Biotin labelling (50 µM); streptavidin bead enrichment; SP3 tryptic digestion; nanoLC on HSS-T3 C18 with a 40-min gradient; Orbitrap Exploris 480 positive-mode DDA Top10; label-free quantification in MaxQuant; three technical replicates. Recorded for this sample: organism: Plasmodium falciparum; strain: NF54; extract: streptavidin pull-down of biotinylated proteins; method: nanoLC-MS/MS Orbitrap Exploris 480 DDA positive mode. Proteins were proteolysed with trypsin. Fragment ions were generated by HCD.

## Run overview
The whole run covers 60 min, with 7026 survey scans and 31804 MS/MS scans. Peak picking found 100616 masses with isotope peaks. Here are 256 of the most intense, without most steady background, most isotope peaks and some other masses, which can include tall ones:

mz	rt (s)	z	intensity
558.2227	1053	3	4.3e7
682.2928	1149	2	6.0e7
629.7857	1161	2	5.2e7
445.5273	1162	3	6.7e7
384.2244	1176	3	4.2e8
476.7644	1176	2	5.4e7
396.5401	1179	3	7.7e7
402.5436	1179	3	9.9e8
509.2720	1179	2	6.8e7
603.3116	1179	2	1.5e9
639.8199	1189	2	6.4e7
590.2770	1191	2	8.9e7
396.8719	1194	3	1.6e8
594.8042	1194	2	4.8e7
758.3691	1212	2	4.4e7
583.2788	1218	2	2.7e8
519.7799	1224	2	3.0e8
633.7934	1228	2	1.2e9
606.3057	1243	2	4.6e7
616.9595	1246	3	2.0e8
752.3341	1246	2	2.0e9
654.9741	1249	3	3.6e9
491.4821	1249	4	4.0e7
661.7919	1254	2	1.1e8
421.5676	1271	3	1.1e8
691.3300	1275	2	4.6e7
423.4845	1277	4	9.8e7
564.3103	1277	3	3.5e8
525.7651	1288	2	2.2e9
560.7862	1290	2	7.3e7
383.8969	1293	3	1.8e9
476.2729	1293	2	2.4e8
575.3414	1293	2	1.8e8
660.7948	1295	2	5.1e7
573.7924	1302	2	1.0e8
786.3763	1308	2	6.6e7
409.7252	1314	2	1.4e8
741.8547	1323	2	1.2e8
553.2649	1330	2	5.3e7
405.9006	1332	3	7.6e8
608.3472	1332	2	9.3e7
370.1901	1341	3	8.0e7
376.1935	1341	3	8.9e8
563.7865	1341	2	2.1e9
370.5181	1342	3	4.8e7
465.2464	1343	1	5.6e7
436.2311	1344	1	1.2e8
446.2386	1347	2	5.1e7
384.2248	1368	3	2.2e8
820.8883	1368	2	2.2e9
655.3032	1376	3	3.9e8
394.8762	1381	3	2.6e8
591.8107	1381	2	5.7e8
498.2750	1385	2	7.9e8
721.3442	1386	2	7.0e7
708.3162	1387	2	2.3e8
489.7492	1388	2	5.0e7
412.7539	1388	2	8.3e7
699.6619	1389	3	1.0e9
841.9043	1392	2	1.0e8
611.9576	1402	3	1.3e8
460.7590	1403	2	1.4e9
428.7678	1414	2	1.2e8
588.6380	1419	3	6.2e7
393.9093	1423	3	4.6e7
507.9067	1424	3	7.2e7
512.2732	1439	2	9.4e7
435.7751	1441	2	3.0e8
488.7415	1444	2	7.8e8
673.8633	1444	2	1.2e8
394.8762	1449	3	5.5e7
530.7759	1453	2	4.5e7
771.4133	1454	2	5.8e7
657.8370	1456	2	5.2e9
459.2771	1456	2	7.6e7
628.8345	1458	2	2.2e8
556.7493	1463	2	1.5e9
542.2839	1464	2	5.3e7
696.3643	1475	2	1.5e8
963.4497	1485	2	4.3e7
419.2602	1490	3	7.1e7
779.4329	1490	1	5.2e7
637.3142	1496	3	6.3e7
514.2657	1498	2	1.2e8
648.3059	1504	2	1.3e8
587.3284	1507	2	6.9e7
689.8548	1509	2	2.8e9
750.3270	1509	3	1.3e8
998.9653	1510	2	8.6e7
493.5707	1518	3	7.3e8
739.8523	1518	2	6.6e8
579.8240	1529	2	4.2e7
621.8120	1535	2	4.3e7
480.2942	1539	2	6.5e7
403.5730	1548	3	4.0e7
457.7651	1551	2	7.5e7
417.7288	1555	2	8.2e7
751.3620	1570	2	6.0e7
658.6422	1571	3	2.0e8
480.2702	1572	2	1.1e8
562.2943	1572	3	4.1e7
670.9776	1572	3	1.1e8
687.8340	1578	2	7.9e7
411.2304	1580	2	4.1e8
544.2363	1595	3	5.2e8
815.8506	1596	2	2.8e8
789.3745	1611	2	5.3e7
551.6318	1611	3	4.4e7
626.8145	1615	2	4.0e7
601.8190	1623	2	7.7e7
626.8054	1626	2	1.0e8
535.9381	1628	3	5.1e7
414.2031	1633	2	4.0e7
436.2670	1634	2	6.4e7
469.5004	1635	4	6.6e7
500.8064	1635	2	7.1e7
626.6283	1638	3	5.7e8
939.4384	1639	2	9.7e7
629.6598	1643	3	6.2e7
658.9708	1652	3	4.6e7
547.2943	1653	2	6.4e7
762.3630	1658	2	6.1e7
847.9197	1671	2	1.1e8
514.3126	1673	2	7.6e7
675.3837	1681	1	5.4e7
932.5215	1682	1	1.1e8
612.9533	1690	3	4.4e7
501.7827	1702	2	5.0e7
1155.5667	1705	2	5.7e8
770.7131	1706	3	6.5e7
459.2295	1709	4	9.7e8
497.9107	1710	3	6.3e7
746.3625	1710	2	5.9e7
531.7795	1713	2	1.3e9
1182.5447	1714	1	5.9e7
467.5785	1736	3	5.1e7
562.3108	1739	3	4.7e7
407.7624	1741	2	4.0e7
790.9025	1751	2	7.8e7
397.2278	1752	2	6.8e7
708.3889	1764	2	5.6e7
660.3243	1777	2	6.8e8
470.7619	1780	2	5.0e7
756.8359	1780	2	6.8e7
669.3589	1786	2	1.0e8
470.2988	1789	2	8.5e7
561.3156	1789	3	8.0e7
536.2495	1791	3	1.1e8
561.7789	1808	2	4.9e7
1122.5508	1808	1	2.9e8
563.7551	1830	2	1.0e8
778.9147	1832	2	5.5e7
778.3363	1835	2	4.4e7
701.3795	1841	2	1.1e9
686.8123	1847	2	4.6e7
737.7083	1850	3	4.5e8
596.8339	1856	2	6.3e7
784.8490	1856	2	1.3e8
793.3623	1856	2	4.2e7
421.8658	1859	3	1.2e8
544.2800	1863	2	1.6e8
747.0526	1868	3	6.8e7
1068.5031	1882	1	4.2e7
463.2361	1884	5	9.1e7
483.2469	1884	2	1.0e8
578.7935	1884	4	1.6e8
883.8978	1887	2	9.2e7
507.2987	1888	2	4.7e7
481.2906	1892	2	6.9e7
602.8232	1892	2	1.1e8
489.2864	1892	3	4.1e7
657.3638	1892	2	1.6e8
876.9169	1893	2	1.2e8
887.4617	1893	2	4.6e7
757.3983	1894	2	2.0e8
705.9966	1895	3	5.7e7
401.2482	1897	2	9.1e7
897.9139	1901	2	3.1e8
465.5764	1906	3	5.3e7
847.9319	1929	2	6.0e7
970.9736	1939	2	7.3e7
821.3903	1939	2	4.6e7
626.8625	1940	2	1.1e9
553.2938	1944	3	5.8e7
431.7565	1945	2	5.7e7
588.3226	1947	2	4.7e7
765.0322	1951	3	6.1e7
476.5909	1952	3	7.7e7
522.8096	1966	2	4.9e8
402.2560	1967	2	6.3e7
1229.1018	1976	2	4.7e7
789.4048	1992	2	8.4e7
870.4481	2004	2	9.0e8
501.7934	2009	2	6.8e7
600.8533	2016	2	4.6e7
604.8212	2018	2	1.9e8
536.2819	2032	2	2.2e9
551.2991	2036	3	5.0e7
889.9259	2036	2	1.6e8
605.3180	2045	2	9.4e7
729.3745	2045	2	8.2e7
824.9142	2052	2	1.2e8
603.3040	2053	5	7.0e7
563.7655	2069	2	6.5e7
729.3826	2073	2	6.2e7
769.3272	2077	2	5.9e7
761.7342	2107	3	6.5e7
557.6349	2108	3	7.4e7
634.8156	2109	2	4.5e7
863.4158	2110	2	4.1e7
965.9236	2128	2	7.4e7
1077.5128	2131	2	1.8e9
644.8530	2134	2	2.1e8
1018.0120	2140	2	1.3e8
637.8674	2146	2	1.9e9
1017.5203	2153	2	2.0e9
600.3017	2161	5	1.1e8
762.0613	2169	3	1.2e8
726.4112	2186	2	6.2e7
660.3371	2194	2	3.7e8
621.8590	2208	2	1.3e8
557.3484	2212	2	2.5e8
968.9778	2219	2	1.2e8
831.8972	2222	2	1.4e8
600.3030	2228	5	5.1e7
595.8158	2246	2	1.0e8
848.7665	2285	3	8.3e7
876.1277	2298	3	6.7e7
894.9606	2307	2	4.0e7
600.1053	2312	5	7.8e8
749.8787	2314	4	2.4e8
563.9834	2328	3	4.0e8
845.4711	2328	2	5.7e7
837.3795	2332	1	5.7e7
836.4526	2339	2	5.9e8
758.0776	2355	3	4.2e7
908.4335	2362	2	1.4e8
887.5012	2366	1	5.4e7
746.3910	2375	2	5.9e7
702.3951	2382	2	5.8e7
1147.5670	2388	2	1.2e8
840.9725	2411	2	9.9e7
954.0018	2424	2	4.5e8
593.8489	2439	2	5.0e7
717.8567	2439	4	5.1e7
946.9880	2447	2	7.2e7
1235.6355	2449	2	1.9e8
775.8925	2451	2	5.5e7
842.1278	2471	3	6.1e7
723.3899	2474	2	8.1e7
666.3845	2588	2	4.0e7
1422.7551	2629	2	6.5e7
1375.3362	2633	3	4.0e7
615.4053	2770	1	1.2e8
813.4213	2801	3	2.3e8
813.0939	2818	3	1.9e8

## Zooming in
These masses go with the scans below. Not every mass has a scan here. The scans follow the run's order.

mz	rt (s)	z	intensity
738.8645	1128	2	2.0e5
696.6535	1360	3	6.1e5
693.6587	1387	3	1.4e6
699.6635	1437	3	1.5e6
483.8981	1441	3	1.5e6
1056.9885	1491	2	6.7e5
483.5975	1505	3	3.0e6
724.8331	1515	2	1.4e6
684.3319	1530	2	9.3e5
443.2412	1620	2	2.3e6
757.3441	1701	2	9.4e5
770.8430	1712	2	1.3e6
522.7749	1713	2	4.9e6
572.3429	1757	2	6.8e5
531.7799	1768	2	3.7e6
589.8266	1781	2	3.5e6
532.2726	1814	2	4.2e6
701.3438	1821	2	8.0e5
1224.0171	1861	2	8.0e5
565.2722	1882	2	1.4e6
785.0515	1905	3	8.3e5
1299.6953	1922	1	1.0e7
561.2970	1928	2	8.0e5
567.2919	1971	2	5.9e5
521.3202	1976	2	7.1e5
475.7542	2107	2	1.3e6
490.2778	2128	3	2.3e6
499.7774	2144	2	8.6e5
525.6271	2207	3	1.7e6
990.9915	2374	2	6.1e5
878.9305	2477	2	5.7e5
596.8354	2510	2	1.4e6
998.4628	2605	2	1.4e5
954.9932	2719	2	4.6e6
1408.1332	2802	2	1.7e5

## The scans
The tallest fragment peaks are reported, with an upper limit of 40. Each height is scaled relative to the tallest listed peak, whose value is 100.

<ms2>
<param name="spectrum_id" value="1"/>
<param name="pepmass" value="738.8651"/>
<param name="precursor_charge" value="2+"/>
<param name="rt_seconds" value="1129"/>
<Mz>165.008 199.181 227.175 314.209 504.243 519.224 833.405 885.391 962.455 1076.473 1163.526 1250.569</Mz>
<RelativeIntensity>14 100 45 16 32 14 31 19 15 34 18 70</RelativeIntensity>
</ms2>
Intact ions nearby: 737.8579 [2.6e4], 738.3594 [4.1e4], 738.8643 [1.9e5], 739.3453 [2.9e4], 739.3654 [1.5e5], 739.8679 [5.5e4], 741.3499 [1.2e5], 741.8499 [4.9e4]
Peptide matches:
* ILSSNETDINENK, high, 99%
Identified fragments: y_4 at 504.243 | y_7 at 833.405 | y_8 at 962.455 | y_9 at 1076.473 | y_10 at 1163.526 | y_11 at 1250.569 | b_2 at 227.175 | b_3 at 314.209 | a_2 at 199.181

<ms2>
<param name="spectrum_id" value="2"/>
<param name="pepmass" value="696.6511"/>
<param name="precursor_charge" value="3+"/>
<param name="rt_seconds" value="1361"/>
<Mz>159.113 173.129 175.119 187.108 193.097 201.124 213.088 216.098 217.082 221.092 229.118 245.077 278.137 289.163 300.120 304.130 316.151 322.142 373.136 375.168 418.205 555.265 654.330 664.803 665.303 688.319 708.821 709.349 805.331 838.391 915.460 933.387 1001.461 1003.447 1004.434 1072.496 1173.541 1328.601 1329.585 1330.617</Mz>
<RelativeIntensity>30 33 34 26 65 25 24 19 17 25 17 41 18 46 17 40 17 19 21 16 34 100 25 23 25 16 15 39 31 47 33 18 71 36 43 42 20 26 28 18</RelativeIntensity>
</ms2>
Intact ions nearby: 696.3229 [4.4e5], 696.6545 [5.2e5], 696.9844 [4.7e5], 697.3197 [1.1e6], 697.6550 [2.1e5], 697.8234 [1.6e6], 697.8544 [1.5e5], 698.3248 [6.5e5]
Peptide matches:
* VSIDEQSPDIAQC(triox)VHENR, fairly high, 90%
Identified fragments: y_1 at 175.119 | y_2 at 289.163 | y_3 at 418.205 | y_4 at 555.265 | y_4(2+) at 278.137 | y_5 at 654.330 | y_6 at 805.331 | y_7 at 933.387 | y_8 at 1004.434 | y_11 at 1329.585 | y_11(2+) at 665.303 | y_12(2+) at 708.821 | b_2 at 187.108 | b_8-18 at 838.391 | a_2 at 159.113 | int SI-28 at 173.129 | int SI at 201.124 | int PD at 213.088 | int QS at 216.098 | int DE-28 at 217.082 | int ID at 229.118 | int DE at 245.077 | int SPD at 300.120 | int SID at 316.151 | int DEQ at 373.136

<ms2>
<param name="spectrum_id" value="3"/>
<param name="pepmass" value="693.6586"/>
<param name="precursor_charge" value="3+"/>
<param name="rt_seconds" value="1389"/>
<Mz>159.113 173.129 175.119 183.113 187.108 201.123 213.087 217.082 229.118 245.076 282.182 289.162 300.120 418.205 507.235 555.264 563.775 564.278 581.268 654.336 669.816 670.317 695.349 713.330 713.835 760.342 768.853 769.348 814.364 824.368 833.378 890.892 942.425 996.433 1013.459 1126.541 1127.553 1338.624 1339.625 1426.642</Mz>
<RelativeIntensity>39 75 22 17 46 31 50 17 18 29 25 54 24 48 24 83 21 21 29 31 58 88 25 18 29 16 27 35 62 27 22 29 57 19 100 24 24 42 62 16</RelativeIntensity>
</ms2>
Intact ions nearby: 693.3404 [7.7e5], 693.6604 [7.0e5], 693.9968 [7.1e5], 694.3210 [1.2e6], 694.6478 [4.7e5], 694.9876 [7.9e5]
Relative to scan 2, the neutral mass is about 8.98 Da lighter. Shared peaks include scan 2's b_2, y_1, y_2, y_3, y_4 and y_5.
Peptide matches:
* VSID(-h2o)EQSPDIAQC(cam)VHENR, low, 55%
* VSIDE(-h2o)QSPDIAQC(cam)VHENR, very low, 30%
These differ only in where the modification sits.
Identified fragments for the first candidate: y_1 at 175.119 | y_2 at 289.162 | y_3 at 418.205 | y_4 at 555.264 | y_5 at 654.336 | y_6 at 814.364 | y_7 at 942.425 | y_8 at 1013.459 | y_8(2+) at 507.235 | y_9 at 1126.541 | y_9(2+) at 563.775 | y_11 at 1338.624 | y_11(2+) at 669.816 | y_12(2+) at 713.330 | b_2 at 187.108 | y_8-17 at 996.433 | y_13-17(2+) at 768.853 | b_3-18 at 282.182 | a_2 at 159.113 | int SI-28 at 173.129 | int SI-18 at 183.113 | int SI at 201.123 | int PD at 213.087 | int DI at 229.118 | int SPD at 300.120 | y_9(2+) iso1 at 564.278 | y_11(2+) iso1 at 670.317 | y_12(2+) iso1 at 713.835 | y_13-17(2+) iso1 at 769.348 | y_9 iso1 at 1127.553 | y_11 iso1 at 1339.625

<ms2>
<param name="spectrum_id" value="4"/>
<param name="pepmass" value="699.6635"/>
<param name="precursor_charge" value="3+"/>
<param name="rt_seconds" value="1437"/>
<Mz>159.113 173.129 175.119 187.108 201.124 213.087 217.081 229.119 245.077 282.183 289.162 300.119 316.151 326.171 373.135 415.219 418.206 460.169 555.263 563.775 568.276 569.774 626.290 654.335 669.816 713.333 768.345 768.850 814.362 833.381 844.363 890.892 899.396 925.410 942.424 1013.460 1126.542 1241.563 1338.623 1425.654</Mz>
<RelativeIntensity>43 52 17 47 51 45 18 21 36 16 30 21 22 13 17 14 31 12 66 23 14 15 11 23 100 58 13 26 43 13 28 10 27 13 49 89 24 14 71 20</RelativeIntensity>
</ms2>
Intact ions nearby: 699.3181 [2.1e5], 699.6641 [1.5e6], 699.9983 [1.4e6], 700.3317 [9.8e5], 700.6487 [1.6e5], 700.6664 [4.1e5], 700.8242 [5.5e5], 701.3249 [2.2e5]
Against scan 2, the neutral mass is about 9.04 Da heavier. Shared peaks include scan 2's b_2, y_1, y_2, y_3, y_4 and y_5. Moved by the same mass, divided by the ion's charge: scan 2's y_6 to 814.362, y_7 to 942.424, y_8 to 1013.460, y_11 to 1338.623, y_11(2+) to 669.816.
Peptide matches:
* VSIDEQSPDIAQC(cam)VHENR, high, 99%
Identified fragments: y_1 at 175.119 | y_2 at 289.162 | y_3 at 418.206 | y_4 at 555.263 | y_5 at 654.335 | y_6 at 814.362 | y_7 at 942.424 | y_8 at 1013.460 | y_9 at 1126.542 | y_9(2+) at 563.775 | y_10 at 1241.563 | y_11 at 1338.623 | y_11(2+) at 669.816 | y_12 at 1425.654 | y_12(2+) at 713.333 | y_15(2+) at 899.396 | b_2 at 187.108 | b_4 at 415.219 | y_13-17(2+) at 768.850 | b_3-18 at 282.183 | a_2 at 159.113 | int SI-28 at 173.129 | int SI at 201.124 | int PD at 213.087 | int DE-28 at 217.081 | int ID at 229.119 | int DE at 245.077 | int SPD at 300.119 | int SID at 316.151 | int PDI at 326.171 | int DEQ at 373.135 | int DEQS at 460.169

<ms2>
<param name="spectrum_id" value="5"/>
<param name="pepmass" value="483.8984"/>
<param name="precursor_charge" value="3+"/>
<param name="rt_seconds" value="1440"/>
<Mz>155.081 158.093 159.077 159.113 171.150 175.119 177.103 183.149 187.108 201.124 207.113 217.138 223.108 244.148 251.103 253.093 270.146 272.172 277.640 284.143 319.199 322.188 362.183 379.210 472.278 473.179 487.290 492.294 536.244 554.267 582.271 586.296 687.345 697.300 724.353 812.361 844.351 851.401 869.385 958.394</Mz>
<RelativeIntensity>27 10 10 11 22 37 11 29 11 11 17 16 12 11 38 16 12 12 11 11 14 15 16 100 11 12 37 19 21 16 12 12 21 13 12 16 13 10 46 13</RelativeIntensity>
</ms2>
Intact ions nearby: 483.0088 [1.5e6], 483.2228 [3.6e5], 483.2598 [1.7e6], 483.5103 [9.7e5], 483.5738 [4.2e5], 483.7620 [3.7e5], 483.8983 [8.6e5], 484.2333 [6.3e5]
Peptide matches:
* EIHGYDENIGFR, fairly high, 90%
Identified fragments: y_1 at 175.119 | y_2 at 322.188 | y_3 at 379.210 | y_4 at 492.294 | b_7 at 844.351 | b_8 at 958.394 | b_9(2+) at 536.244 | y_1-17 at 158.093 | b_3-18 at 362.183 | b_5-18 at 582.271 | b_6-18 at 697.300 | int HGYD at 473.179

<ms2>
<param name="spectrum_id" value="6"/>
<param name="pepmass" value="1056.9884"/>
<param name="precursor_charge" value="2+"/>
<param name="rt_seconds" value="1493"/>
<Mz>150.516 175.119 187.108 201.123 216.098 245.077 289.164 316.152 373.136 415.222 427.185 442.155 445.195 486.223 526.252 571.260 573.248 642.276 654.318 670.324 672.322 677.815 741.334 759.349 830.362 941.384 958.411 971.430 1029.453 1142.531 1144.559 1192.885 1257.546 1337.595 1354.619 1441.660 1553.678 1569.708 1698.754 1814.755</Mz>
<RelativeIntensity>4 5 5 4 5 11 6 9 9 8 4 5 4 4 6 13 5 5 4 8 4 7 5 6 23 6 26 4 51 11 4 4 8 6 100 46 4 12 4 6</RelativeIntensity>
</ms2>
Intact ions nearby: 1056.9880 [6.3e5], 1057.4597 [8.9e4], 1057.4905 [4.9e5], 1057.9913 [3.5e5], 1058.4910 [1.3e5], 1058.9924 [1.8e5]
Against scan 4, this peptide measures about 15.99 Da heavier. Recurring here: that scan's b_2, b_4, y_1 and y_2. Moved by the same mass: scan 4's y_4 to 571.260, y_5 to 670.324, y_6 to 830.362, y_7 to 958.411, y_8 to 1029.453.
Peptide matches:
* VSIDEQSPDIAQC(cam)VH(ox)ENR, medium, 75%
Identified fragments: y_1 at 175.119 | y_2 at 289.164 | y_4 at 571.260 | y_5 at 670.324 | y_6 at 830.362 | y_7 at 958.411 | y_8 at 1029.453 | y_9 at 1142.531 | y_10 at 1257.546 | y_11 at 1354.619 | y_11(2+) at 677.815 | y_12 at 1441.660 | y_13 at 1569.708 | y_14 at 1698.754 | b_2 at 187.108 | b_4 at 415.222 | b_6 at 672.322 | b_7 at 759.349 | b_9 at 971.430 | y_7-17 at 941.384 | y_11-17 at 1337.595 | b_5-18 at 526.252 | b_6-18 at 654.318 | b_7-18 at 741.334 | int SI at 201.123 | int QS at 216.098 | int DE at 245.077 | int SID at 316.152 | int DEQ at 373.136 | int SIDE at 445.195 | int IDEQ at 486.223

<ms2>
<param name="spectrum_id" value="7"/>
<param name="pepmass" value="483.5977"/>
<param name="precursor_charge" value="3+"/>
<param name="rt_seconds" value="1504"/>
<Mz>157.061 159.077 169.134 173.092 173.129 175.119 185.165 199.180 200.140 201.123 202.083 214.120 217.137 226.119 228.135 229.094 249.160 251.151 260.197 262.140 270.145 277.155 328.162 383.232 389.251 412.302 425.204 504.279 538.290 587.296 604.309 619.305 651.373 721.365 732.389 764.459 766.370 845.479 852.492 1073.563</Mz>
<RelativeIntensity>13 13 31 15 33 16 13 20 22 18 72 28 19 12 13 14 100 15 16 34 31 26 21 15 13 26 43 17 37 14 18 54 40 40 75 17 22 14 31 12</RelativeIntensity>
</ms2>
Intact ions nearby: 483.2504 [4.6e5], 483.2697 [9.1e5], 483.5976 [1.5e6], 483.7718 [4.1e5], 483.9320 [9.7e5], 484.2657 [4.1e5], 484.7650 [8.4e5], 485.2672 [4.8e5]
Peptide matches:
* YIVNNIIDDNKK, high, 99%
Identified fragments: y_3 at 389.251 | y_4 at 504.279 | y_5 at 619.305 | y_6 at 732.389 | y_7 at 845.479 | y_9 at 1073.563 | b_2 at 277.155 | b_5 at 604.309 | a_2 at 249.160 | int VNN at 328.162

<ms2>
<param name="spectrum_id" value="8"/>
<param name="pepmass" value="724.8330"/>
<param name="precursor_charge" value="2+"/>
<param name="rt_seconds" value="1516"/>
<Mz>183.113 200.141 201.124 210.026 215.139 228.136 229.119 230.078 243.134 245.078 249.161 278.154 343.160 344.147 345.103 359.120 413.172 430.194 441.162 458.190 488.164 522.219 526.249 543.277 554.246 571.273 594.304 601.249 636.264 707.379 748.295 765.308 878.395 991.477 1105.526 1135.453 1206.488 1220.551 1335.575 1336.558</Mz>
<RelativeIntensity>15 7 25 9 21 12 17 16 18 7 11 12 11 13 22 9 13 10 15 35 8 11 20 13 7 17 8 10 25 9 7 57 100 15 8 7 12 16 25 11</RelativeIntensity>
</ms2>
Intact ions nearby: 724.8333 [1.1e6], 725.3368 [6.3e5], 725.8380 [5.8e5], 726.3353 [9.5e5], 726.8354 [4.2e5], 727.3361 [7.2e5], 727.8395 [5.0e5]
Peptide matches:
* IDDNIIENDEMK, high, 99%
Identified fragments: y_2 at 278.154 | y_4 at 522.219 | y_5 at 636.264 | y_6 at 765.308 | y_7 at 878.395 | y_8 at 991.477 | y_9 at 1105.526 | y_10 at 1220.551 | y_11 at 1335.575 | b_2 at 229.119 | b_3 at 344.147 | b_4 at 458.190 | b_5 at 571.273 | b_4-17 at 441.162 | b_5-17 at 554.246 | a_2 at 201.124 | a_4 at 430.194 | a_5 at 543.277 | int NI-28 at 200.141 | int IE-28 at 215.139 | int NI at 228.136 | int DN at 230.078 | int IE at 243.134 | int DE at 245.078 | int DNI at 343.160 | int DDN at 345.103 | int END at 359.120 | int ENDE at 488.164

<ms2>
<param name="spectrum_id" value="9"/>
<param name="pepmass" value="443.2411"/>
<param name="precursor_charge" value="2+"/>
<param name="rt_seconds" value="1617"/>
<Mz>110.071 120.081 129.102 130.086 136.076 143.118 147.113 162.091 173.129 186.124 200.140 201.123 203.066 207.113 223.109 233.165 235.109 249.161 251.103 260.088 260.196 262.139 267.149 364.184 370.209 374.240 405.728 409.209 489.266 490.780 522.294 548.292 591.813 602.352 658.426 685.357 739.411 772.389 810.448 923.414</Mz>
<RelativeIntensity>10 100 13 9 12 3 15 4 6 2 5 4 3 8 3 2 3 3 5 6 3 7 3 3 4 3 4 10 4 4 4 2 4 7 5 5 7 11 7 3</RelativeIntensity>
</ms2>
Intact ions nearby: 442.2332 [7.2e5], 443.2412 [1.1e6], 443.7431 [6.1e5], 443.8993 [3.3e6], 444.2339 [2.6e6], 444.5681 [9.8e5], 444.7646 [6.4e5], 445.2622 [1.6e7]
Peptide matches:
* ISYIFDK, high, 99%
Identified fragments: y_1 at 147.113 | y_2 at 262.139 | y_3 at 409.209 | y_4 at 522.294 | y_5 at 685.357 | y_6 at 772.389 | b_2 at 201.123 | b_3 at 364.184 | y_1-18 at 129.102 | y_1-17 at 130.086 | a_2 at 173.129 | int SY-28 at 223.109 | int SY at 251.103 | F immonium at 120.081 | Y immonium at 136.076

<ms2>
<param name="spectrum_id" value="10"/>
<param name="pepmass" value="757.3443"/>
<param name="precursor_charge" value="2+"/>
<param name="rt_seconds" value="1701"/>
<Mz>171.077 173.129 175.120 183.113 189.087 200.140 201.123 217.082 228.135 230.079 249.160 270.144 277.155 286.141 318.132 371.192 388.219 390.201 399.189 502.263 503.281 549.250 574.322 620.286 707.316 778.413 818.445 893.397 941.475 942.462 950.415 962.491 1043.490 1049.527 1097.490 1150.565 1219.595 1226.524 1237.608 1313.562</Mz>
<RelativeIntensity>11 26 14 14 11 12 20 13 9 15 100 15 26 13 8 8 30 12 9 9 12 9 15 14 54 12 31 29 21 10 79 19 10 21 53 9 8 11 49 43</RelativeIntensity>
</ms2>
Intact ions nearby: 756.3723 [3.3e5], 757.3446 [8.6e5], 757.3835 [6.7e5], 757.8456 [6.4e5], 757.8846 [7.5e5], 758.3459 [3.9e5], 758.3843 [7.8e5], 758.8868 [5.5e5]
Peptide matches:
* VTSEFGWSANMER, high, 99%
Identified fragments: y_1 at 175.120 | y_4 at 549.250 | y_5 at 620.286 | y_6 at 707.316 | y_7 at 893.397 | y_8 at 950.415 | y_9 at 1097.490 | y_10 at 1226.524 | y_11 at 1313.562 | b_2 at 201.123 | b_2-18 at 183.113 | b_3-18 at 270.144 | b_4-18 at 399.189 | a_2 at 173.129 | int TS-18 at 171.077 | int TS at 189.087 | int SE at 217.082 | int TSE at 318.132

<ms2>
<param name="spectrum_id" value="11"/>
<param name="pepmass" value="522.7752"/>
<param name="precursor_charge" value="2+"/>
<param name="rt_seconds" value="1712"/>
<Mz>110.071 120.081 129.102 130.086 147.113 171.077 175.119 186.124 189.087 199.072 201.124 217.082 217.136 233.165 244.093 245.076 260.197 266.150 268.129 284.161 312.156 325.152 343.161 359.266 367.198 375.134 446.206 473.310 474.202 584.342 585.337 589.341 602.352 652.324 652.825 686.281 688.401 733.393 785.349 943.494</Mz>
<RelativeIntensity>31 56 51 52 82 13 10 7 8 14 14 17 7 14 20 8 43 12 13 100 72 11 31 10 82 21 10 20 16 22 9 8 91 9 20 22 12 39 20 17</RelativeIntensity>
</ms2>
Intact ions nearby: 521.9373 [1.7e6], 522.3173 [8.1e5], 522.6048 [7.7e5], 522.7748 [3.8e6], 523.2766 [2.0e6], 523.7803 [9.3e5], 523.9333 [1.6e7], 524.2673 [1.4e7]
Peptide matches:
* TD(-h2o)LMENVIK, medium, 70%
* T(-h2o)DLMENVIK, very low, 5%
These differ only in where the modification sits.
Identified fragments for the first candidate: y_1 at 147.113 | y_2 at 260.197 | y_3 at 359.266 | y_4 at 473.310 | y_5 at 602.352 | y_6 at 733.393 | y_6(2+) at 367.198 | y_8 at 943.494 | b_2 at 199.072 | b_3 at 312.156 | b_6 at 686.281 | b_7 at 785.349 | y_1-18 at 129.102 | y_1-17 at 130.086 | y_5-18 at 584.342 | a_2 at 171.077 | a_3 at 284.161 | int EN at 244.093 | int ENV-18 at 325.152 | int ENV at 343.161 | int MEN at 375.134 | int MENV at 474.202

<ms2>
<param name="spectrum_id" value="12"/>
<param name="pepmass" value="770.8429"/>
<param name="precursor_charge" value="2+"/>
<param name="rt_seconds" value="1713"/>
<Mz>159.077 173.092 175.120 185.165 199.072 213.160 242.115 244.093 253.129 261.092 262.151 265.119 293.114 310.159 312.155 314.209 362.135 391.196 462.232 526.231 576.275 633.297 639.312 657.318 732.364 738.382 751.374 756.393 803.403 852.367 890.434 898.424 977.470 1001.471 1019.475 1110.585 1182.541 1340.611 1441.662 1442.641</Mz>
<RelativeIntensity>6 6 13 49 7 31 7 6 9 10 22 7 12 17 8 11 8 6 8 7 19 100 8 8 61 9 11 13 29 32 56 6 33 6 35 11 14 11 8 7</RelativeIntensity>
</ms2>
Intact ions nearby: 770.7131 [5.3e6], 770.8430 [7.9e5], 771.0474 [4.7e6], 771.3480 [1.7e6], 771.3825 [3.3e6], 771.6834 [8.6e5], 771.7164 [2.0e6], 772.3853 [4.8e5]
Peptide matches:
* ESIMEVPEVNC(cam)PH, low, 50%
Identified fragments: y_2 at 253.129 | y_7 at 852.367 | b_2-18 at 199.072 | b_3-18 at 312.155

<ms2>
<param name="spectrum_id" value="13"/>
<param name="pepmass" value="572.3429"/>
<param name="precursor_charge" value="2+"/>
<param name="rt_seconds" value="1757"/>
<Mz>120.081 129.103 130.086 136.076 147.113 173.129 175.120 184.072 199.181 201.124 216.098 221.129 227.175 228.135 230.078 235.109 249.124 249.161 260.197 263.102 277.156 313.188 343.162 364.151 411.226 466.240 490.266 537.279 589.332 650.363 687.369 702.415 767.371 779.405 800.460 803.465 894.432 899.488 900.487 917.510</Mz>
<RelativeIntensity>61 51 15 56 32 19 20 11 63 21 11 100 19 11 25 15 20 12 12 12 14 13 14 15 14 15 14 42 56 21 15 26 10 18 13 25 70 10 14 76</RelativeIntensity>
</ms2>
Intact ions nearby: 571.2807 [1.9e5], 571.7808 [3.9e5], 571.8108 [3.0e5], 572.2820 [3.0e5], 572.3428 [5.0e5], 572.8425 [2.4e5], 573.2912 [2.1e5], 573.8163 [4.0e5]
Peptide matches:
* LLNTIVEVSR, high, 99%
Identified fragments: y_1 at 175.120 | y_4 at 490.266 | y_5 at 589.332 | y_6 at 702.415 | y_7 at 803.465 | y_8 at 917.510 | b_2 at 227.175 | y_8-18 at 899.488 | y_8-17 at 900.487 | a_2 at 199.181
Another precursor seems to contribute: TFDEIASGFR, charge 2, m/z 571.78; its peaks: b_2 at 249.124 | b_3 at 364.151 | y_4 at 466.240 | y_5 at 537.279 | y_6 at 650.363 | y_7 at 779.405 | y_8 at 894.432

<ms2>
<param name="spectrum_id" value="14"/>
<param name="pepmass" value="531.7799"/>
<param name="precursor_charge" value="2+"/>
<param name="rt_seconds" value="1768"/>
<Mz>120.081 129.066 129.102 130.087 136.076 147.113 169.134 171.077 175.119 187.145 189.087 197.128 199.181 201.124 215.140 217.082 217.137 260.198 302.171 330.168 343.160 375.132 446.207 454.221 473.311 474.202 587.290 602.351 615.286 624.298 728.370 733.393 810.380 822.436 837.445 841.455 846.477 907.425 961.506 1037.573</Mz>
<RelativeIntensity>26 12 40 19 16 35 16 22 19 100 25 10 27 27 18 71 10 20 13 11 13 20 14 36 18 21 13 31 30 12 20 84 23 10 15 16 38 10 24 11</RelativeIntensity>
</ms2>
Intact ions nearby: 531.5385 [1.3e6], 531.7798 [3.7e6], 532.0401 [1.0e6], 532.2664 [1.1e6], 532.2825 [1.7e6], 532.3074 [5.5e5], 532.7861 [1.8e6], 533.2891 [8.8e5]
Peptide matches:
* TDLMENVIK, high, 99%
Identified fragments: y_1 at 147.113 | y_2 at 260.198 | y_4 at 473.311 | y_5 at 602.351 | y_6 at 733.393 | y_7 at 846.477 | y_8 at 961.506 | b_2 at 217.082 | b_3 at 330.168 | y_1-18 at 129.102 | y_1-17 at 130.087 | a_2 at 189.087 | a_3 at 302.171 | int ENV at 343.160 | int MEN at 375.132 | int MENV at 474.202

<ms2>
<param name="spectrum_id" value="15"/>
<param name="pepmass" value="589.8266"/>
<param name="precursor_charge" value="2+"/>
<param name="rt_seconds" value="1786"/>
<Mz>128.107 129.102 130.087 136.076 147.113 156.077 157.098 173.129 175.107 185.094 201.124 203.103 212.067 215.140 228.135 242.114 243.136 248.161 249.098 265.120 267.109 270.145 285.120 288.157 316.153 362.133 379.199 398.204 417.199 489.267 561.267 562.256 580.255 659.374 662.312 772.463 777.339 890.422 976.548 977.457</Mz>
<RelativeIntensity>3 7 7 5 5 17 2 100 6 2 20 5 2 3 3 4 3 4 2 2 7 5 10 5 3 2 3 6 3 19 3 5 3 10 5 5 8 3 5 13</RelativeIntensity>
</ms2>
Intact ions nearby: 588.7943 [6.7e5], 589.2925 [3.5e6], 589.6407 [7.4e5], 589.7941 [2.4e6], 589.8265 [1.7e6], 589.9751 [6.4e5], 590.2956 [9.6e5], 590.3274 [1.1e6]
Peptide matches:
* TTGFLGIPASSK, fairly high, 90%
Identified fragments: y_1 at 147.113 | y_5 at 489.267 | y_7 at 659.374 | y_8 at 772.463 | y_10 at 976.548 | b_2 at 203.103 | y_1-18 at 129.102 | y_1-17 at 130.087 | b_2-18 at 185.094 | b_3-18 at 242.114 | a_2 at 175.107

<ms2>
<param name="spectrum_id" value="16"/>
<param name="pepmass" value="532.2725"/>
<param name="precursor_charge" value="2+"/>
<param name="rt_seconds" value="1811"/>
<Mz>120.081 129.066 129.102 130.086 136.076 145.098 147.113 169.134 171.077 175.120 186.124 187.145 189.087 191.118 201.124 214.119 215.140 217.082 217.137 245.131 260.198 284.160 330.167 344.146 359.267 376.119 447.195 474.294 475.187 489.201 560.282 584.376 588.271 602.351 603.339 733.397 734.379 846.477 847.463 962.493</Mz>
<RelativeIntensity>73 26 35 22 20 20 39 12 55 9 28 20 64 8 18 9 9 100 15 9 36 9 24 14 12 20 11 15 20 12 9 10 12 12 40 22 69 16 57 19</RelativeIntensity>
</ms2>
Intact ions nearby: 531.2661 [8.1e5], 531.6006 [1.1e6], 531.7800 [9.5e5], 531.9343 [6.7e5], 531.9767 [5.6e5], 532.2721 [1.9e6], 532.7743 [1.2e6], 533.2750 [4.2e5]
Against scan 14, this peptide measures about 0.99 Da heavier. Recurring here: scan 14's b_2, b_3, y_1 and y_2. Shifted by that mass: scan 14's y_4 to 474.294, y_5 to 603.339, y_6 to 734.379, y_7 to 847.463, y_8 to 962.493.
Peptide matches:
* TDLMEN(deam)VIK, high, 99%
Identified fragments: y_1 at 147.113 | y_2 at 260.198 | y_3 at 359.267 | y_4 at 474.294 | y_5 at 603.339 | y_6 at 734.379 | y_7 at 847.463 | y_8 at 962.493 | b_2 at 217.082 | b_3 at 330.167 | y_1-18 at 129.102 | y_1-17 at 130.086 | a_2 at 189.087 | int LM-28 at 217.137 | int LM at 245.131 | int EN(deam)V at 344.146 | int MEN(deam) at 376.119 | int MEN(deam)V at 475.187 | int DLME at 489.201

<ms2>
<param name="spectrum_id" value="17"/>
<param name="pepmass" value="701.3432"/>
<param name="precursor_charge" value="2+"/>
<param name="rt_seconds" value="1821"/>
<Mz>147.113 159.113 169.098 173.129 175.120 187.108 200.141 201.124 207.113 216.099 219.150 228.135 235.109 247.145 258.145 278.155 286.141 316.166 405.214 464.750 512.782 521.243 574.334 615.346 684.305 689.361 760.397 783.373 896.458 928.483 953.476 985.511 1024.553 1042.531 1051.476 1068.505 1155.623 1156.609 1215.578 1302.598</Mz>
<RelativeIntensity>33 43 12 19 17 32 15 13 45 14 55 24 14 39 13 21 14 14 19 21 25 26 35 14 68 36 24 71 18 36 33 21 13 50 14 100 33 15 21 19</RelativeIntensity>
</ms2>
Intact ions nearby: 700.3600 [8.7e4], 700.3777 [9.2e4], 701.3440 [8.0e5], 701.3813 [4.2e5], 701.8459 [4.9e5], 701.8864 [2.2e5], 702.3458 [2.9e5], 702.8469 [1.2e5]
Peptide matches:
* VSFN(deam)GIVYNEMK, high, 99%
Identified fragments: y_1 at 147.113 | y_2 at 278.155 | y_4 at 521.243 | y_5 at 684.305 | y_6 at 783.373 | y_7 at 896.458 | y_8 at 953.476 | y_9 at 1068.505 | y_10 at 1215.578 | y_11 at 1302.598 | b_2 at 187.108 | y_9-17 at 1051.476 | b_2-18 at 169.098 | b_3-18 at 316.166 | a_2 at 159.113 | int SF-28 at 207.113 | int SF at 235.109 | int N(deam)GI at 286.141

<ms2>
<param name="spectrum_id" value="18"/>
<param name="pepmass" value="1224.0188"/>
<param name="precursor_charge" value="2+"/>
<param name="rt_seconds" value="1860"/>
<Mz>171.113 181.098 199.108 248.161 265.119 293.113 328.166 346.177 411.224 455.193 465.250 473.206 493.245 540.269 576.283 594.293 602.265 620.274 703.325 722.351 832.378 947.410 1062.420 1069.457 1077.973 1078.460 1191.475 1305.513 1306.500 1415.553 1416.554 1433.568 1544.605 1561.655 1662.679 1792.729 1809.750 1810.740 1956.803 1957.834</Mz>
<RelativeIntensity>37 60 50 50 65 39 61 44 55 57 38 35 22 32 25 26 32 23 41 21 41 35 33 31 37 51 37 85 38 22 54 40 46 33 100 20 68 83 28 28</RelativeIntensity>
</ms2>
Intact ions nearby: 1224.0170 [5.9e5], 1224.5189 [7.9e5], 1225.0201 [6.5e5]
Peptide matches:
* EYPTFFTQQNEDDEYEYTK, high, 99%
Identified fragments: y_2 at 248.161 | y_3 at 411.224 | y_4 at 540.269 | y_5 at 703.325 | y_6 at 832.378 | y_7 at 947.410 | y_8 at 1062.420 | y_9 at 1191.475 | y_10 at 1305.513 | y_11 at 1433.568 | y_12 at 1561.655 | y_13 at 1662.679 | y_14 at 1809.750 | y_15 at 1956.803 | y_17(2+) at 1077.973 | b_2 at 293.113 | y_11-18 at 1415.553 | y_11-17 at 1416.554 | y_12-17 at 1544.605 | y_14-17 at 1792.729 | y_17-17(2+) at 1069.457 | b_4-18 at 473.206 | b_5-18 at 620.274 | a_2 at 265.119 | int PT-28 at 171.113 | int PT-18 at 181.098 | int PT at 199.108 | int PTF-18 at 328.166 | int PTF at 346.177 | int PTFF at 493.245 | int PTFFT at 594.293 | int PTFFTQ at 722.351 | y_14 iso1 at 1810.740

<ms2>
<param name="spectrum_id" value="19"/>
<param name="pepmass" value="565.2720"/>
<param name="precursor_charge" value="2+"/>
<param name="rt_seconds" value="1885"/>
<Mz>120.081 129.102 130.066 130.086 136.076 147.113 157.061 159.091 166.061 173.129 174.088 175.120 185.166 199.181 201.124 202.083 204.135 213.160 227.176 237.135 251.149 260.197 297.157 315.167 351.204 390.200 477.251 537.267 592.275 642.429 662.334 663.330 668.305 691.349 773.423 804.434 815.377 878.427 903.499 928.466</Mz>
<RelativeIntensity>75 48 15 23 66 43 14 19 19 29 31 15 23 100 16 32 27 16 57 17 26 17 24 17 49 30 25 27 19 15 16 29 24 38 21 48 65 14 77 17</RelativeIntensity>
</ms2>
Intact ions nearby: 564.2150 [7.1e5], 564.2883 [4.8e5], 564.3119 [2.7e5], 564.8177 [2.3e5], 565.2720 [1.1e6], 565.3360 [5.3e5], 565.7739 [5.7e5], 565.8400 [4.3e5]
Peptide matches:
* NSIFMFNEK, high, 99%
Identified fragments: y_1 at 147.113 | y_3 at 390.200 | y_4 at 537.267 | y_5 at 668.305 | y_6 at 815.377 | y_7 at 928.466 | b_2 at 202.083 | b_3 at 315.167 | y_1-18 at 129.102 | y_1-17 at 130.086 | b_3-18 at 297.157 | a_2 at 174.088 | F immonium at 120.081

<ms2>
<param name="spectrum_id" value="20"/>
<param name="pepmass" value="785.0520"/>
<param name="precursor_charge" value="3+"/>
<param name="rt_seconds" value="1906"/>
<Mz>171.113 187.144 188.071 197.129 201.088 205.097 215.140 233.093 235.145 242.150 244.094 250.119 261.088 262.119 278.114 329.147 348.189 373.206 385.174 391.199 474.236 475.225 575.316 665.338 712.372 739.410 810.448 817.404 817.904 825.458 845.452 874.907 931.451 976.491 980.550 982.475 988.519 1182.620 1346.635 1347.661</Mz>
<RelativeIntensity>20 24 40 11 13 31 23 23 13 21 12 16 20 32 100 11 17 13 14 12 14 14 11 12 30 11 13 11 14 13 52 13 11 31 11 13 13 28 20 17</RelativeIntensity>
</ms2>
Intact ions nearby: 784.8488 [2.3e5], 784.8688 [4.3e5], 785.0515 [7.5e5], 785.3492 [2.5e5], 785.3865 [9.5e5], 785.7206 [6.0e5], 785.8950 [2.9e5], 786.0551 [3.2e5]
Peptide matches:
* YNITIDSSIDNEYIHNLSNK, high, 99%
Identified fragments: y_3 at 348.189 | y_5 at 575.316 | y_6 at 712.372 | y_7 at 825.458 | y_8 at 988.519 | y_11 at 1346.635 | y_14(2+) at 817.404 | y_15(2+) at 874.907 | y_16(2+) at 931.451 | b_2 at 278.114 | b_3 at 391.199 | b_2-17 at 261.088 | b_4-18 at 474.236 | a_2 at 250.119 | y_14(2+) iso1 at 817.904

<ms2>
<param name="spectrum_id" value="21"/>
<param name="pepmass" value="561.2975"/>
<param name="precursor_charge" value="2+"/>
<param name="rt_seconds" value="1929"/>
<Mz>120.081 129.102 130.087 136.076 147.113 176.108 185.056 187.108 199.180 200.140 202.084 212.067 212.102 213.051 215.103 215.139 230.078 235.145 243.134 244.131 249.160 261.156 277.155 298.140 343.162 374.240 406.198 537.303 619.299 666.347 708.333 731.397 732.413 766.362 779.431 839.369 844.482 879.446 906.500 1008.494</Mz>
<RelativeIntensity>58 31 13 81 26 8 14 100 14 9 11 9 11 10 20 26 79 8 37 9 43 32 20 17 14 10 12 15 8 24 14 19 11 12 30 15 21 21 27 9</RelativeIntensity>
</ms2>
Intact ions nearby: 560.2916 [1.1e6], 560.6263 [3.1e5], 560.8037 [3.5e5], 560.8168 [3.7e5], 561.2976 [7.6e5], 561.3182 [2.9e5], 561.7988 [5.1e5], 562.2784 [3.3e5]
Peptide matches:
* DNILEYINK, high, 99%
Identified fragments: y_1 at 147.113 | y_2 at 261.156 | y_3 at 374.240 | y_4 at 537.303 | y_5 at 666.347 | y_6 at 779.431 | b_2 at 230.078 | b_3 at 343.162 | y_1-18 at 129.102 | y_1-17 at 130.087 | y_2-17 at 244.131 | b_2-18 at 212.067 | b_2-17 at 213.051 | a_2 at 202.084 | int LEY at 406.198 | Y immonium at 136.076

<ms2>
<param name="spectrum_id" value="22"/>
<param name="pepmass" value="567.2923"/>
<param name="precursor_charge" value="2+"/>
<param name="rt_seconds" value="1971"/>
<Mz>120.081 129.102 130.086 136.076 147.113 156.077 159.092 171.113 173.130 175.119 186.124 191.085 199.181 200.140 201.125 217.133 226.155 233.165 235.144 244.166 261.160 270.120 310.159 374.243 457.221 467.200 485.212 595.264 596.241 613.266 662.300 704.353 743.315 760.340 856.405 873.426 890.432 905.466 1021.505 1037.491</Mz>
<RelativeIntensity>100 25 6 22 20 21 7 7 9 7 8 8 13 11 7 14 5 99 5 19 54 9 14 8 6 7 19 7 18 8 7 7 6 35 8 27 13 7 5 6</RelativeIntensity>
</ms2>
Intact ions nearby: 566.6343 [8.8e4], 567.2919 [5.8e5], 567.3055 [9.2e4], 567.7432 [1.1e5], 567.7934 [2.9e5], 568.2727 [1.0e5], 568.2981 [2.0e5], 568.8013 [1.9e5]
Peptide matches:
* LFLFQNTNH, high, 99%
Identified fragments: y_1 at 156.077 | y_2 at 270.120 | y_4 at 485.212 | y_5 at 613.266 | y_6 at 760.340 | y_7 at 873.426 | b_2 at 261.160 | b_3 at 374.243 | y_4-18 at 467.200 | y_5-18 at 595.264 | y_5-17 at 596.241 | y_6-17 at 743.315 | y_7-17 at 856.405 | a_2 at 233.165 | F immonium at 120.081

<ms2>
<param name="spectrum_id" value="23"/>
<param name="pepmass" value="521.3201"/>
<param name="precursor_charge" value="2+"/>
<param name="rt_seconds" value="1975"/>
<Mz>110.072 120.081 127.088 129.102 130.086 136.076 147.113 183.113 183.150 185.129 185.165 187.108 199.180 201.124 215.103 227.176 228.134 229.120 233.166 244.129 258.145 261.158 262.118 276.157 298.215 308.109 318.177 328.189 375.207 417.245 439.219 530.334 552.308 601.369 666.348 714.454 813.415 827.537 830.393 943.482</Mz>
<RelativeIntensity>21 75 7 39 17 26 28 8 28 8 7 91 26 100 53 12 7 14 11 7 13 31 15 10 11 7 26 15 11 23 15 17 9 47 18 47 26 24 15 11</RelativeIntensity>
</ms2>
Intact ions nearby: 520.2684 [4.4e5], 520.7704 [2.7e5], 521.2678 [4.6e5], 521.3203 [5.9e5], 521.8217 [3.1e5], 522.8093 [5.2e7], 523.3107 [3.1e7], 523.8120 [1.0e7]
Peptide matches:
* DVIIALVGNK, high, 99%
Identified fragments: y_1 at 147.113 | y_2 at 261.158 | y_3 at 318.177 | y_4 at 417.245 | y_5 at 530.334 | y_6 at 601.369 | y_7 at 714.454 | y_8 at 827.537 | b_2 at 215.103 | b_3 at 328.189 | y_1-18 at 129.102 | y_1-17 at 130.086 | y_2-17 at 244.129 | a_2 at 187.108 | int IA at 185.129 | int II-28 at 199.180 | int II at 227.176 | int IIA at 298.215

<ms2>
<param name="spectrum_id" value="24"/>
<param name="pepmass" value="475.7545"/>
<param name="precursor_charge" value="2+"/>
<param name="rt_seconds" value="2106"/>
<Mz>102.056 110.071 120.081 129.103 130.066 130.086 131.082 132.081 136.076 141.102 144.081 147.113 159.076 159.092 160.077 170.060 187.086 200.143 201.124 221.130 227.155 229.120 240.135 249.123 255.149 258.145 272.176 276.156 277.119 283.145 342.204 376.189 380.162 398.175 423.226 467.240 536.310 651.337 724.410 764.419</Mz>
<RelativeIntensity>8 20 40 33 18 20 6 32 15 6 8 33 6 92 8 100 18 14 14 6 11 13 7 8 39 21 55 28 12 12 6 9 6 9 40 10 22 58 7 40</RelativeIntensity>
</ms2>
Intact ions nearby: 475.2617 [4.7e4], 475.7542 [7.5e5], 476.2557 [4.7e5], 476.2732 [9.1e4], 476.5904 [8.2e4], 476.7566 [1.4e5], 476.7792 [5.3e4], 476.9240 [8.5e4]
Peptide matches:
* WIDIFEK, high, 99%
Identified fragments: y_1 at 147.113 | y_2 at 276.156 | y_3 at 423.226 | y_4 at 536.310 | y_5 at 651.337 | y_6 at 764.419 | y_1-18 at 129.103 | y_1-17 at 130.086 | y_2-18 at 258.145 | a_2 at 272.176 | precursor-17(2+) at 467.240 | int ID-28 at 201.124 | int ID at 229.120 | int FE-28 at 249.123 | int FE at 277.119 | int IDI at 342.204 | int DIF at 376.189 | E immonium at 102.056 | F immonium at 120.081 | W immonium at 159.092

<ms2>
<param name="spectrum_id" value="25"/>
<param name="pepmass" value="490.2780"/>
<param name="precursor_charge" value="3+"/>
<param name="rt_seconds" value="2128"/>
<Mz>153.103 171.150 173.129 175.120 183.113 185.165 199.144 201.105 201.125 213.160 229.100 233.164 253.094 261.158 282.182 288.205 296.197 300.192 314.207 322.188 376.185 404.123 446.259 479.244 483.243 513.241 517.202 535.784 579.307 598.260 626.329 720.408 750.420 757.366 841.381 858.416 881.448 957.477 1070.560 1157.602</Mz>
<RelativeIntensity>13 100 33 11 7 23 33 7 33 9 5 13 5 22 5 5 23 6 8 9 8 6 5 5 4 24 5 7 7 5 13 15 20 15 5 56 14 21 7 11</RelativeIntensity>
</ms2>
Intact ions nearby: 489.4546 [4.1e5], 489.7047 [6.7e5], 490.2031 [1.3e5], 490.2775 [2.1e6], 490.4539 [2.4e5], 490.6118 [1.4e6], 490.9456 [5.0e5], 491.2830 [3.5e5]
Peptide matches:
* VVLSLVTMLHDNK, high, 99%
Identified fragments: y_2 at 261.158 | y_3 at 376.185 | y_4 at 513.241 | y_5 at 626.329 | y_6 at 757.366 | y_7 at 858.416 | y_8 at 957.477 | y_8(2+) at 479.244 | y_9 at 1070.560 | y_9(2+) at 535.784 | y_10 at 1157.602 | y_10(2+) at 579.307 | b_2 at 199.144 | y_7-17 at 841.381 | a_2 at 171.150 | int LS-28 at 173.129 | int LS-18 at 183.113 | int VL-28 at 185.165 | int LS at 201.125 | int VL at 213.160 | int HD at 253.094 | int VLS-18 at 282.182 | int LSL-18 at 296.197 | int VLS at 300.192 | int LSL at 314.207

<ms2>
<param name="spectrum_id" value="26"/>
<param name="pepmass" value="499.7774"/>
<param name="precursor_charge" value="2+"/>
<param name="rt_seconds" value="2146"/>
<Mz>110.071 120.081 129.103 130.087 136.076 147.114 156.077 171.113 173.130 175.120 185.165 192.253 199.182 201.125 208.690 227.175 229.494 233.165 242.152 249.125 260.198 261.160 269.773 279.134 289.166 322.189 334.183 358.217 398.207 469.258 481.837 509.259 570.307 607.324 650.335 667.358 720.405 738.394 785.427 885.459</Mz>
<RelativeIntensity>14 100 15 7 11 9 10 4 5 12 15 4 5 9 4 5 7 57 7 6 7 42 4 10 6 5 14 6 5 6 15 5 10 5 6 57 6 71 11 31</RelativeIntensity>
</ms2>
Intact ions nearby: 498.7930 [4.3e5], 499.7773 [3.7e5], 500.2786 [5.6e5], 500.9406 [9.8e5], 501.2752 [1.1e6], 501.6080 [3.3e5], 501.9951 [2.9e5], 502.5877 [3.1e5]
Peptide matches:
* IFAPTFFR, high, 99%
Identified fragments: y_1 at 175.120 | y_2 at 322.189 | y_3 at 469.258 | y_4 at 570.307 | y_5 at 667.358 | y_5(2+) at 334.183 | y_6 at 738.394 | y_7 at 885.459 | b_2 at 261.160 | y_5-17 at 650.335 | a_2 at 233.165 | int TF at 249.125 | F immonium at 120.081

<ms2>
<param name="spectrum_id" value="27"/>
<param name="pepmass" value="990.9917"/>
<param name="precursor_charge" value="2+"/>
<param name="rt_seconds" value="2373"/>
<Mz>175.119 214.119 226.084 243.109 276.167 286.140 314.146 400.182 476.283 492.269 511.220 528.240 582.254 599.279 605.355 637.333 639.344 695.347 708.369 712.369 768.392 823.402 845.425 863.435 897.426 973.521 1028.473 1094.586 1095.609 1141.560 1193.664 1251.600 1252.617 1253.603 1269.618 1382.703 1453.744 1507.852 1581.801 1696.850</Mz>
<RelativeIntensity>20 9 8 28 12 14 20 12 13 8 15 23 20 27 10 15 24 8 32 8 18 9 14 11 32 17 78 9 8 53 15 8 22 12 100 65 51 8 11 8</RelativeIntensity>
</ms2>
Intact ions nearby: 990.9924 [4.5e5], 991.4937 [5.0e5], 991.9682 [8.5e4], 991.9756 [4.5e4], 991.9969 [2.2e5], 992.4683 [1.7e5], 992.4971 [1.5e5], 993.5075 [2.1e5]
Peptide matches:
* ADVNQAIQIMEEYSITR, high, 99%
Identified fragments: y_1 at 175.119 | y_2 at 276.167 | y_4 at 476.283 | y_5 at 639.344 | y_6 at 768.392 | y_7 at 897.426 | y_8 at 1028.473 | y_9 at 1141.560 | y_10 at 1269.618 | y_11 at 1382.703 | y_12 at 1453.744 | y_13 at 1581.801 | b_3 at 286.140 | b_4 at 400.182 | b_5 at 528.240 | b_6 at 599.279 | b_7 at 712.369 | y_10-18 at 1251.600 | b_5-17 at 511.220 | b_6-17 at 582.254 | b_7-17 at 695.347 | b_8-17 at 823.402 | int VN at 214.119 | int NQ at 243.109 | int NQA at 314.146

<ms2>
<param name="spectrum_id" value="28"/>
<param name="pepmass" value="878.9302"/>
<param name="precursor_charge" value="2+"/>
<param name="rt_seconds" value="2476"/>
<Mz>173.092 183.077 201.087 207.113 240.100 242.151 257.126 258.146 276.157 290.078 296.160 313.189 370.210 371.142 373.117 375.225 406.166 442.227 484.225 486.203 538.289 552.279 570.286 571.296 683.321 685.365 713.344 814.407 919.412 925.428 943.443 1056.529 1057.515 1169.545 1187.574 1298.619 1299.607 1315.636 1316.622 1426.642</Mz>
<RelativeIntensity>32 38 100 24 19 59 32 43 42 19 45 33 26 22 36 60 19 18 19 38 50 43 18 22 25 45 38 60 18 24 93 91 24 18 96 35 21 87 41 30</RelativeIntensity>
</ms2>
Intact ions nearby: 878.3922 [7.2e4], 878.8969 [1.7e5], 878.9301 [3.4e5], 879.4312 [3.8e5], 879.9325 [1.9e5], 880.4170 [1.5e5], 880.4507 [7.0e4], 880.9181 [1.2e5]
Peptide matches:
* EALQQMIEEFYVEK, high, 99%
Identified fragments: y_2 at 276.157 | y_3 at 375.225 | y_4 at 538.289 | y_5 at 685.365 | y_8 at 1056.529 | y_9 at 1187.574 | y_10 at 1315.636 | b_2 at 201.087 | b_4 at 442.227 | b_5 at 570.286 | b_7 at 814.407 | b_8 at 943.443 | y_2-18 at 258.146 | y_9-18 at 1169.545 | y_10-17 at 1298.619 | y_11-17 at 1426.642 | y_11-18(2+) at 713.344 | b_2-18 at 183.077 | b_3-18 at 296.160 | b_5-18 at 552.279 | b_6-18 at 683.321 | b_8-18 at 925.428 | a_2 at 173.092 | int LQ at 242.151 | int QQ at 257.126 | int ALQ at 313.189 | int LQQ at 370.210

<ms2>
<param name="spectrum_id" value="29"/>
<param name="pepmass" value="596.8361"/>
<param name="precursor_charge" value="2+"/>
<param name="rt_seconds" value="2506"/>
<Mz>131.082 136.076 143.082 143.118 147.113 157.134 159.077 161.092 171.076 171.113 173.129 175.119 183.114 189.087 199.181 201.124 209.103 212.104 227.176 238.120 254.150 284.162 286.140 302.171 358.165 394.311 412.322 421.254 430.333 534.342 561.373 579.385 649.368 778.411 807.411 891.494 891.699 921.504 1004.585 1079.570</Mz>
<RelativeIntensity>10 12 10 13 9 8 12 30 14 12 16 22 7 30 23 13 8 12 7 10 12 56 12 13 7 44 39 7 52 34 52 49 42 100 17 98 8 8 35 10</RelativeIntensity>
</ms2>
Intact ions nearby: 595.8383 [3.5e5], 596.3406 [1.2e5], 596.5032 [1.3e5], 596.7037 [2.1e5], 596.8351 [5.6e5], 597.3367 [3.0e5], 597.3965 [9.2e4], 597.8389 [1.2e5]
Peptide matches:
* TSLLEDLFVR, high, 99%
Identified fragments: y_1 at 175.119 | y_3 at 421.254 | y_4 at 534.342 | y_5 at 649.368 | y_6 at 778.411 | y_7 at 891.494 | y_8 at 1004.585 | b_2 at 189.087 | b_3 at 302.171 | b_2-18 at 171.076 | b_3-18 at 284.162 | a_2 at 161.092 | int SL-28 at 173.129 | int SL-18 at 183.114 | int LL-28 at 199.181 | int SL at 201.124 | int LL at 227.176

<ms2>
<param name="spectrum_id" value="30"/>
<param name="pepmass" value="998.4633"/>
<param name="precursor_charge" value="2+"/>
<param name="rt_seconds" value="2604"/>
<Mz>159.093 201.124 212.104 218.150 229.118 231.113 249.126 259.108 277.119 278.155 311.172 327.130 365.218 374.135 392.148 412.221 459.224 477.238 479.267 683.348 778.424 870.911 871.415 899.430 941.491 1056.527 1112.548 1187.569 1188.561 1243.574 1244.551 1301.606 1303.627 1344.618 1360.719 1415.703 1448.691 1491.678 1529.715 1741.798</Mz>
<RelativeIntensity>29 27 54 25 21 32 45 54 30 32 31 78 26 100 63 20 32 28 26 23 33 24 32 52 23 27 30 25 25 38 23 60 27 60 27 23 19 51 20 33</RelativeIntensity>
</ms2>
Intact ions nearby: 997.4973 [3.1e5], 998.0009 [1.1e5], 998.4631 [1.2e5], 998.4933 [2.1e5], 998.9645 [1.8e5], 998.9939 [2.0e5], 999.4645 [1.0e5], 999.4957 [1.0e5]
Peptide matches:
* EFDIFTMNVSEYEIMK, high, 99%
Identified fragments: y_2 at 278.155 | y_5 at 683.348 | y_7 at 899.430 | y_9 at 1112.548 | y_10 at 1243.574 | y_11 at 1344.618 | y_12 at 1491.678 | b_2 at 277.119 | b_3 at 392.148 | b_2-18 at 259.108 | b_3-18 at 374.135 | a_2 at 249.126 | int DI-28 at 201.124 | int DI at 229.118 | int DIFT at 477.238
Another precursor seems to contribute: AALPNDINMDYWLNFAK, charge 2, m/z 998.49; its peaks: y_2 at 218.150 | y_3 at 365.218 | y_4 at 479.267 | y_6 at 778.424 | y_7 at 941.491 | y_10 at 1301.606 | y_12 at 1529.715

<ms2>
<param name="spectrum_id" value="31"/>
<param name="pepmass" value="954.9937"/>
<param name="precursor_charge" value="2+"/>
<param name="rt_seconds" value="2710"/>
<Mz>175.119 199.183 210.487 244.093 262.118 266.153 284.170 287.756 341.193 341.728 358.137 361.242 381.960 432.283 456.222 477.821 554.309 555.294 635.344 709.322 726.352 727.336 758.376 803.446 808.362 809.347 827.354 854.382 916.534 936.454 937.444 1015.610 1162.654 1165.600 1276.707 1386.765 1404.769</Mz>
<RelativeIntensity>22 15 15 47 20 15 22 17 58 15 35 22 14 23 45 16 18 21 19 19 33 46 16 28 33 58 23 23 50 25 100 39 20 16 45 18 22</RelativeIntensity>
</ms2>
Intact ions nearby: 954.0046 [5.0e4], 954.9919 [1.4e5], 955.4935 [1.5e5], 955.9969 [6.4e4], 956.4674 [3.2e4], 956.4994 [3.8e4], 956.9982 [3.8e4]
Peptide matches:
* NENFQNFVLEEIATIK, high, 99%
Identified fragments: y_3 at 361.242 | y_4 at 432.283 | y_7 at 803.446 | y_8 at 916.534 | y_9 at 1015.610 | y_10 at 1162.654 | y_11 at 1276.707 | y_12 at 1404.769 | b_2 at 244.093 | b_3 at 358.137 | y_12-18 at 1386.765

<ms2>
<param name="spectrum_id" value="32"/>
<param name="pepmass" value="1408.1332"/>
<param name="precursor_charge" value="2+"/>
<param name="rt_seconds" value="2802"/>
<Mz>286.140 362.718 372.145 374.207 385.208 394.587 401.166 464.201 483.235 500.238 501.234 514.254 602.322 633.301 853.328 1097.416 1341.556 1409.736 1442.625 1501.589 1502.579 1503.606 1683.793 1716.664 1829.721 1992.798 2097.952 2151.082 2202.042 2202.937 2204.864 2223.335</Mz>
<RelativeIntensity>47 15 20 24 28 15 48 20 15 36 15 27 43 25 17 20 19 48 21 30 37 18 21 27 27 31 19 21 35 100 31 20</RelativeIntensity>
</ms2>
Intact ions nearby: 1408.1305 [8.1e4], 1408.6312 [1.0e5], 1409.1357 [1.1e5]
Peptide matches:
* GDLVDIPLYLDVFEEN(deam)EEMEDDSK, fairly high, 85%
Identified fragments: y_4 at 464.201 | y_7 at 853.328 | y_9 at 1097.416 | y_14 at 1716.664 | y_15 at 1829.721 | y_16 at 1992.798 | y_18 at 2202.937 | b_3 at 286.140 | b_4 at 385.208 | b_5 at 500.238 | int PLY at 374.207 | int PLYLD at 602.322

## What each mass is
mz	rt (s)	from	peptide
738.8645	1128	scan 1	ILSSNETDINENK
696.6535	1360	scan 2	VSIDEQSPDIAQC(triox)VHENR
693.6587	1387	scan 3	VSID(-h2o)EQSPDIAQC(cam)VHENR (site uncertain)
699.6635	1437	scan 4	VSIDEQSPDIAQC(cam)VHENR
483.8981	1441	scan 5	EIHGYDENIGFR
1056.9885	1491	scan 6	VSIDEQSPDIAQC(cam)VH(ox)ENR (uncertain)
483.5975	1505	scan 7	YIVNNIIDDNKK
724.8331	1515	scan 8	IDDNIIENDEMK
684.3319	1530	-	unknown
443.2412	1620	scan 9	ISYIFDK
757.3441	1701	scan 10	VTSEFGWSANMER
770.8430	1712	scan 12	ESIMEVPEVNC(cam)PH (uncertain)
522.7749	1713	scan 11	TD(-h2o)LMENVIK (uncertain)
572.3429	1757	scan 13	LLNTIVEVSR
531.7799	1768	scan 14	TDLMENVIK
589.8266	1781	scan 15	TTGFLGIPASSK
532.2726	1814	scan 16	TDLMEN(deam)VIK
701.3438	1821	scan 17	VSFN(deam)GIVYNEMK
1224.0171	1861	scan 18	EYPTFFTQQNEDDEYEYTK
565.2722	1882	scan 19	NSIFMFNEK
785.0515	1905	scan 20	YNITIDSSIDNEYIHNLSNK
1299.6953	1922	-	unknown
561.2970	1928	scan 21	DNILEYINK
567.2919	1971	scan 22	LFLFQNTNH
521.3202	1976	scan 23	DVIIALVGNK
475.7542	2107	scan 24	WIDIFEK
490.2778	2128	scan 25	VVLSLVTMLHDNK
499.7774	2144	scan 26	IFAPTFFR
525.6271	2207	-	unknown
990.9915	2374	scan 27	ADVNQAIQIMEEYSITR
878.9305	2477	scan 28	EALQQMIEEFYVEK
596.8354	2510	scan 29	TSLLEDLFVR
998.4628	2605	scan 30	EFDIFTMNVSEYEIMK
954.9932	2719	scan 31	NENFQNFVLEEIATIK
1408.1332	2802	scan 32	GDLVDIPLYLDVFEEN(deam)EEMEDDSK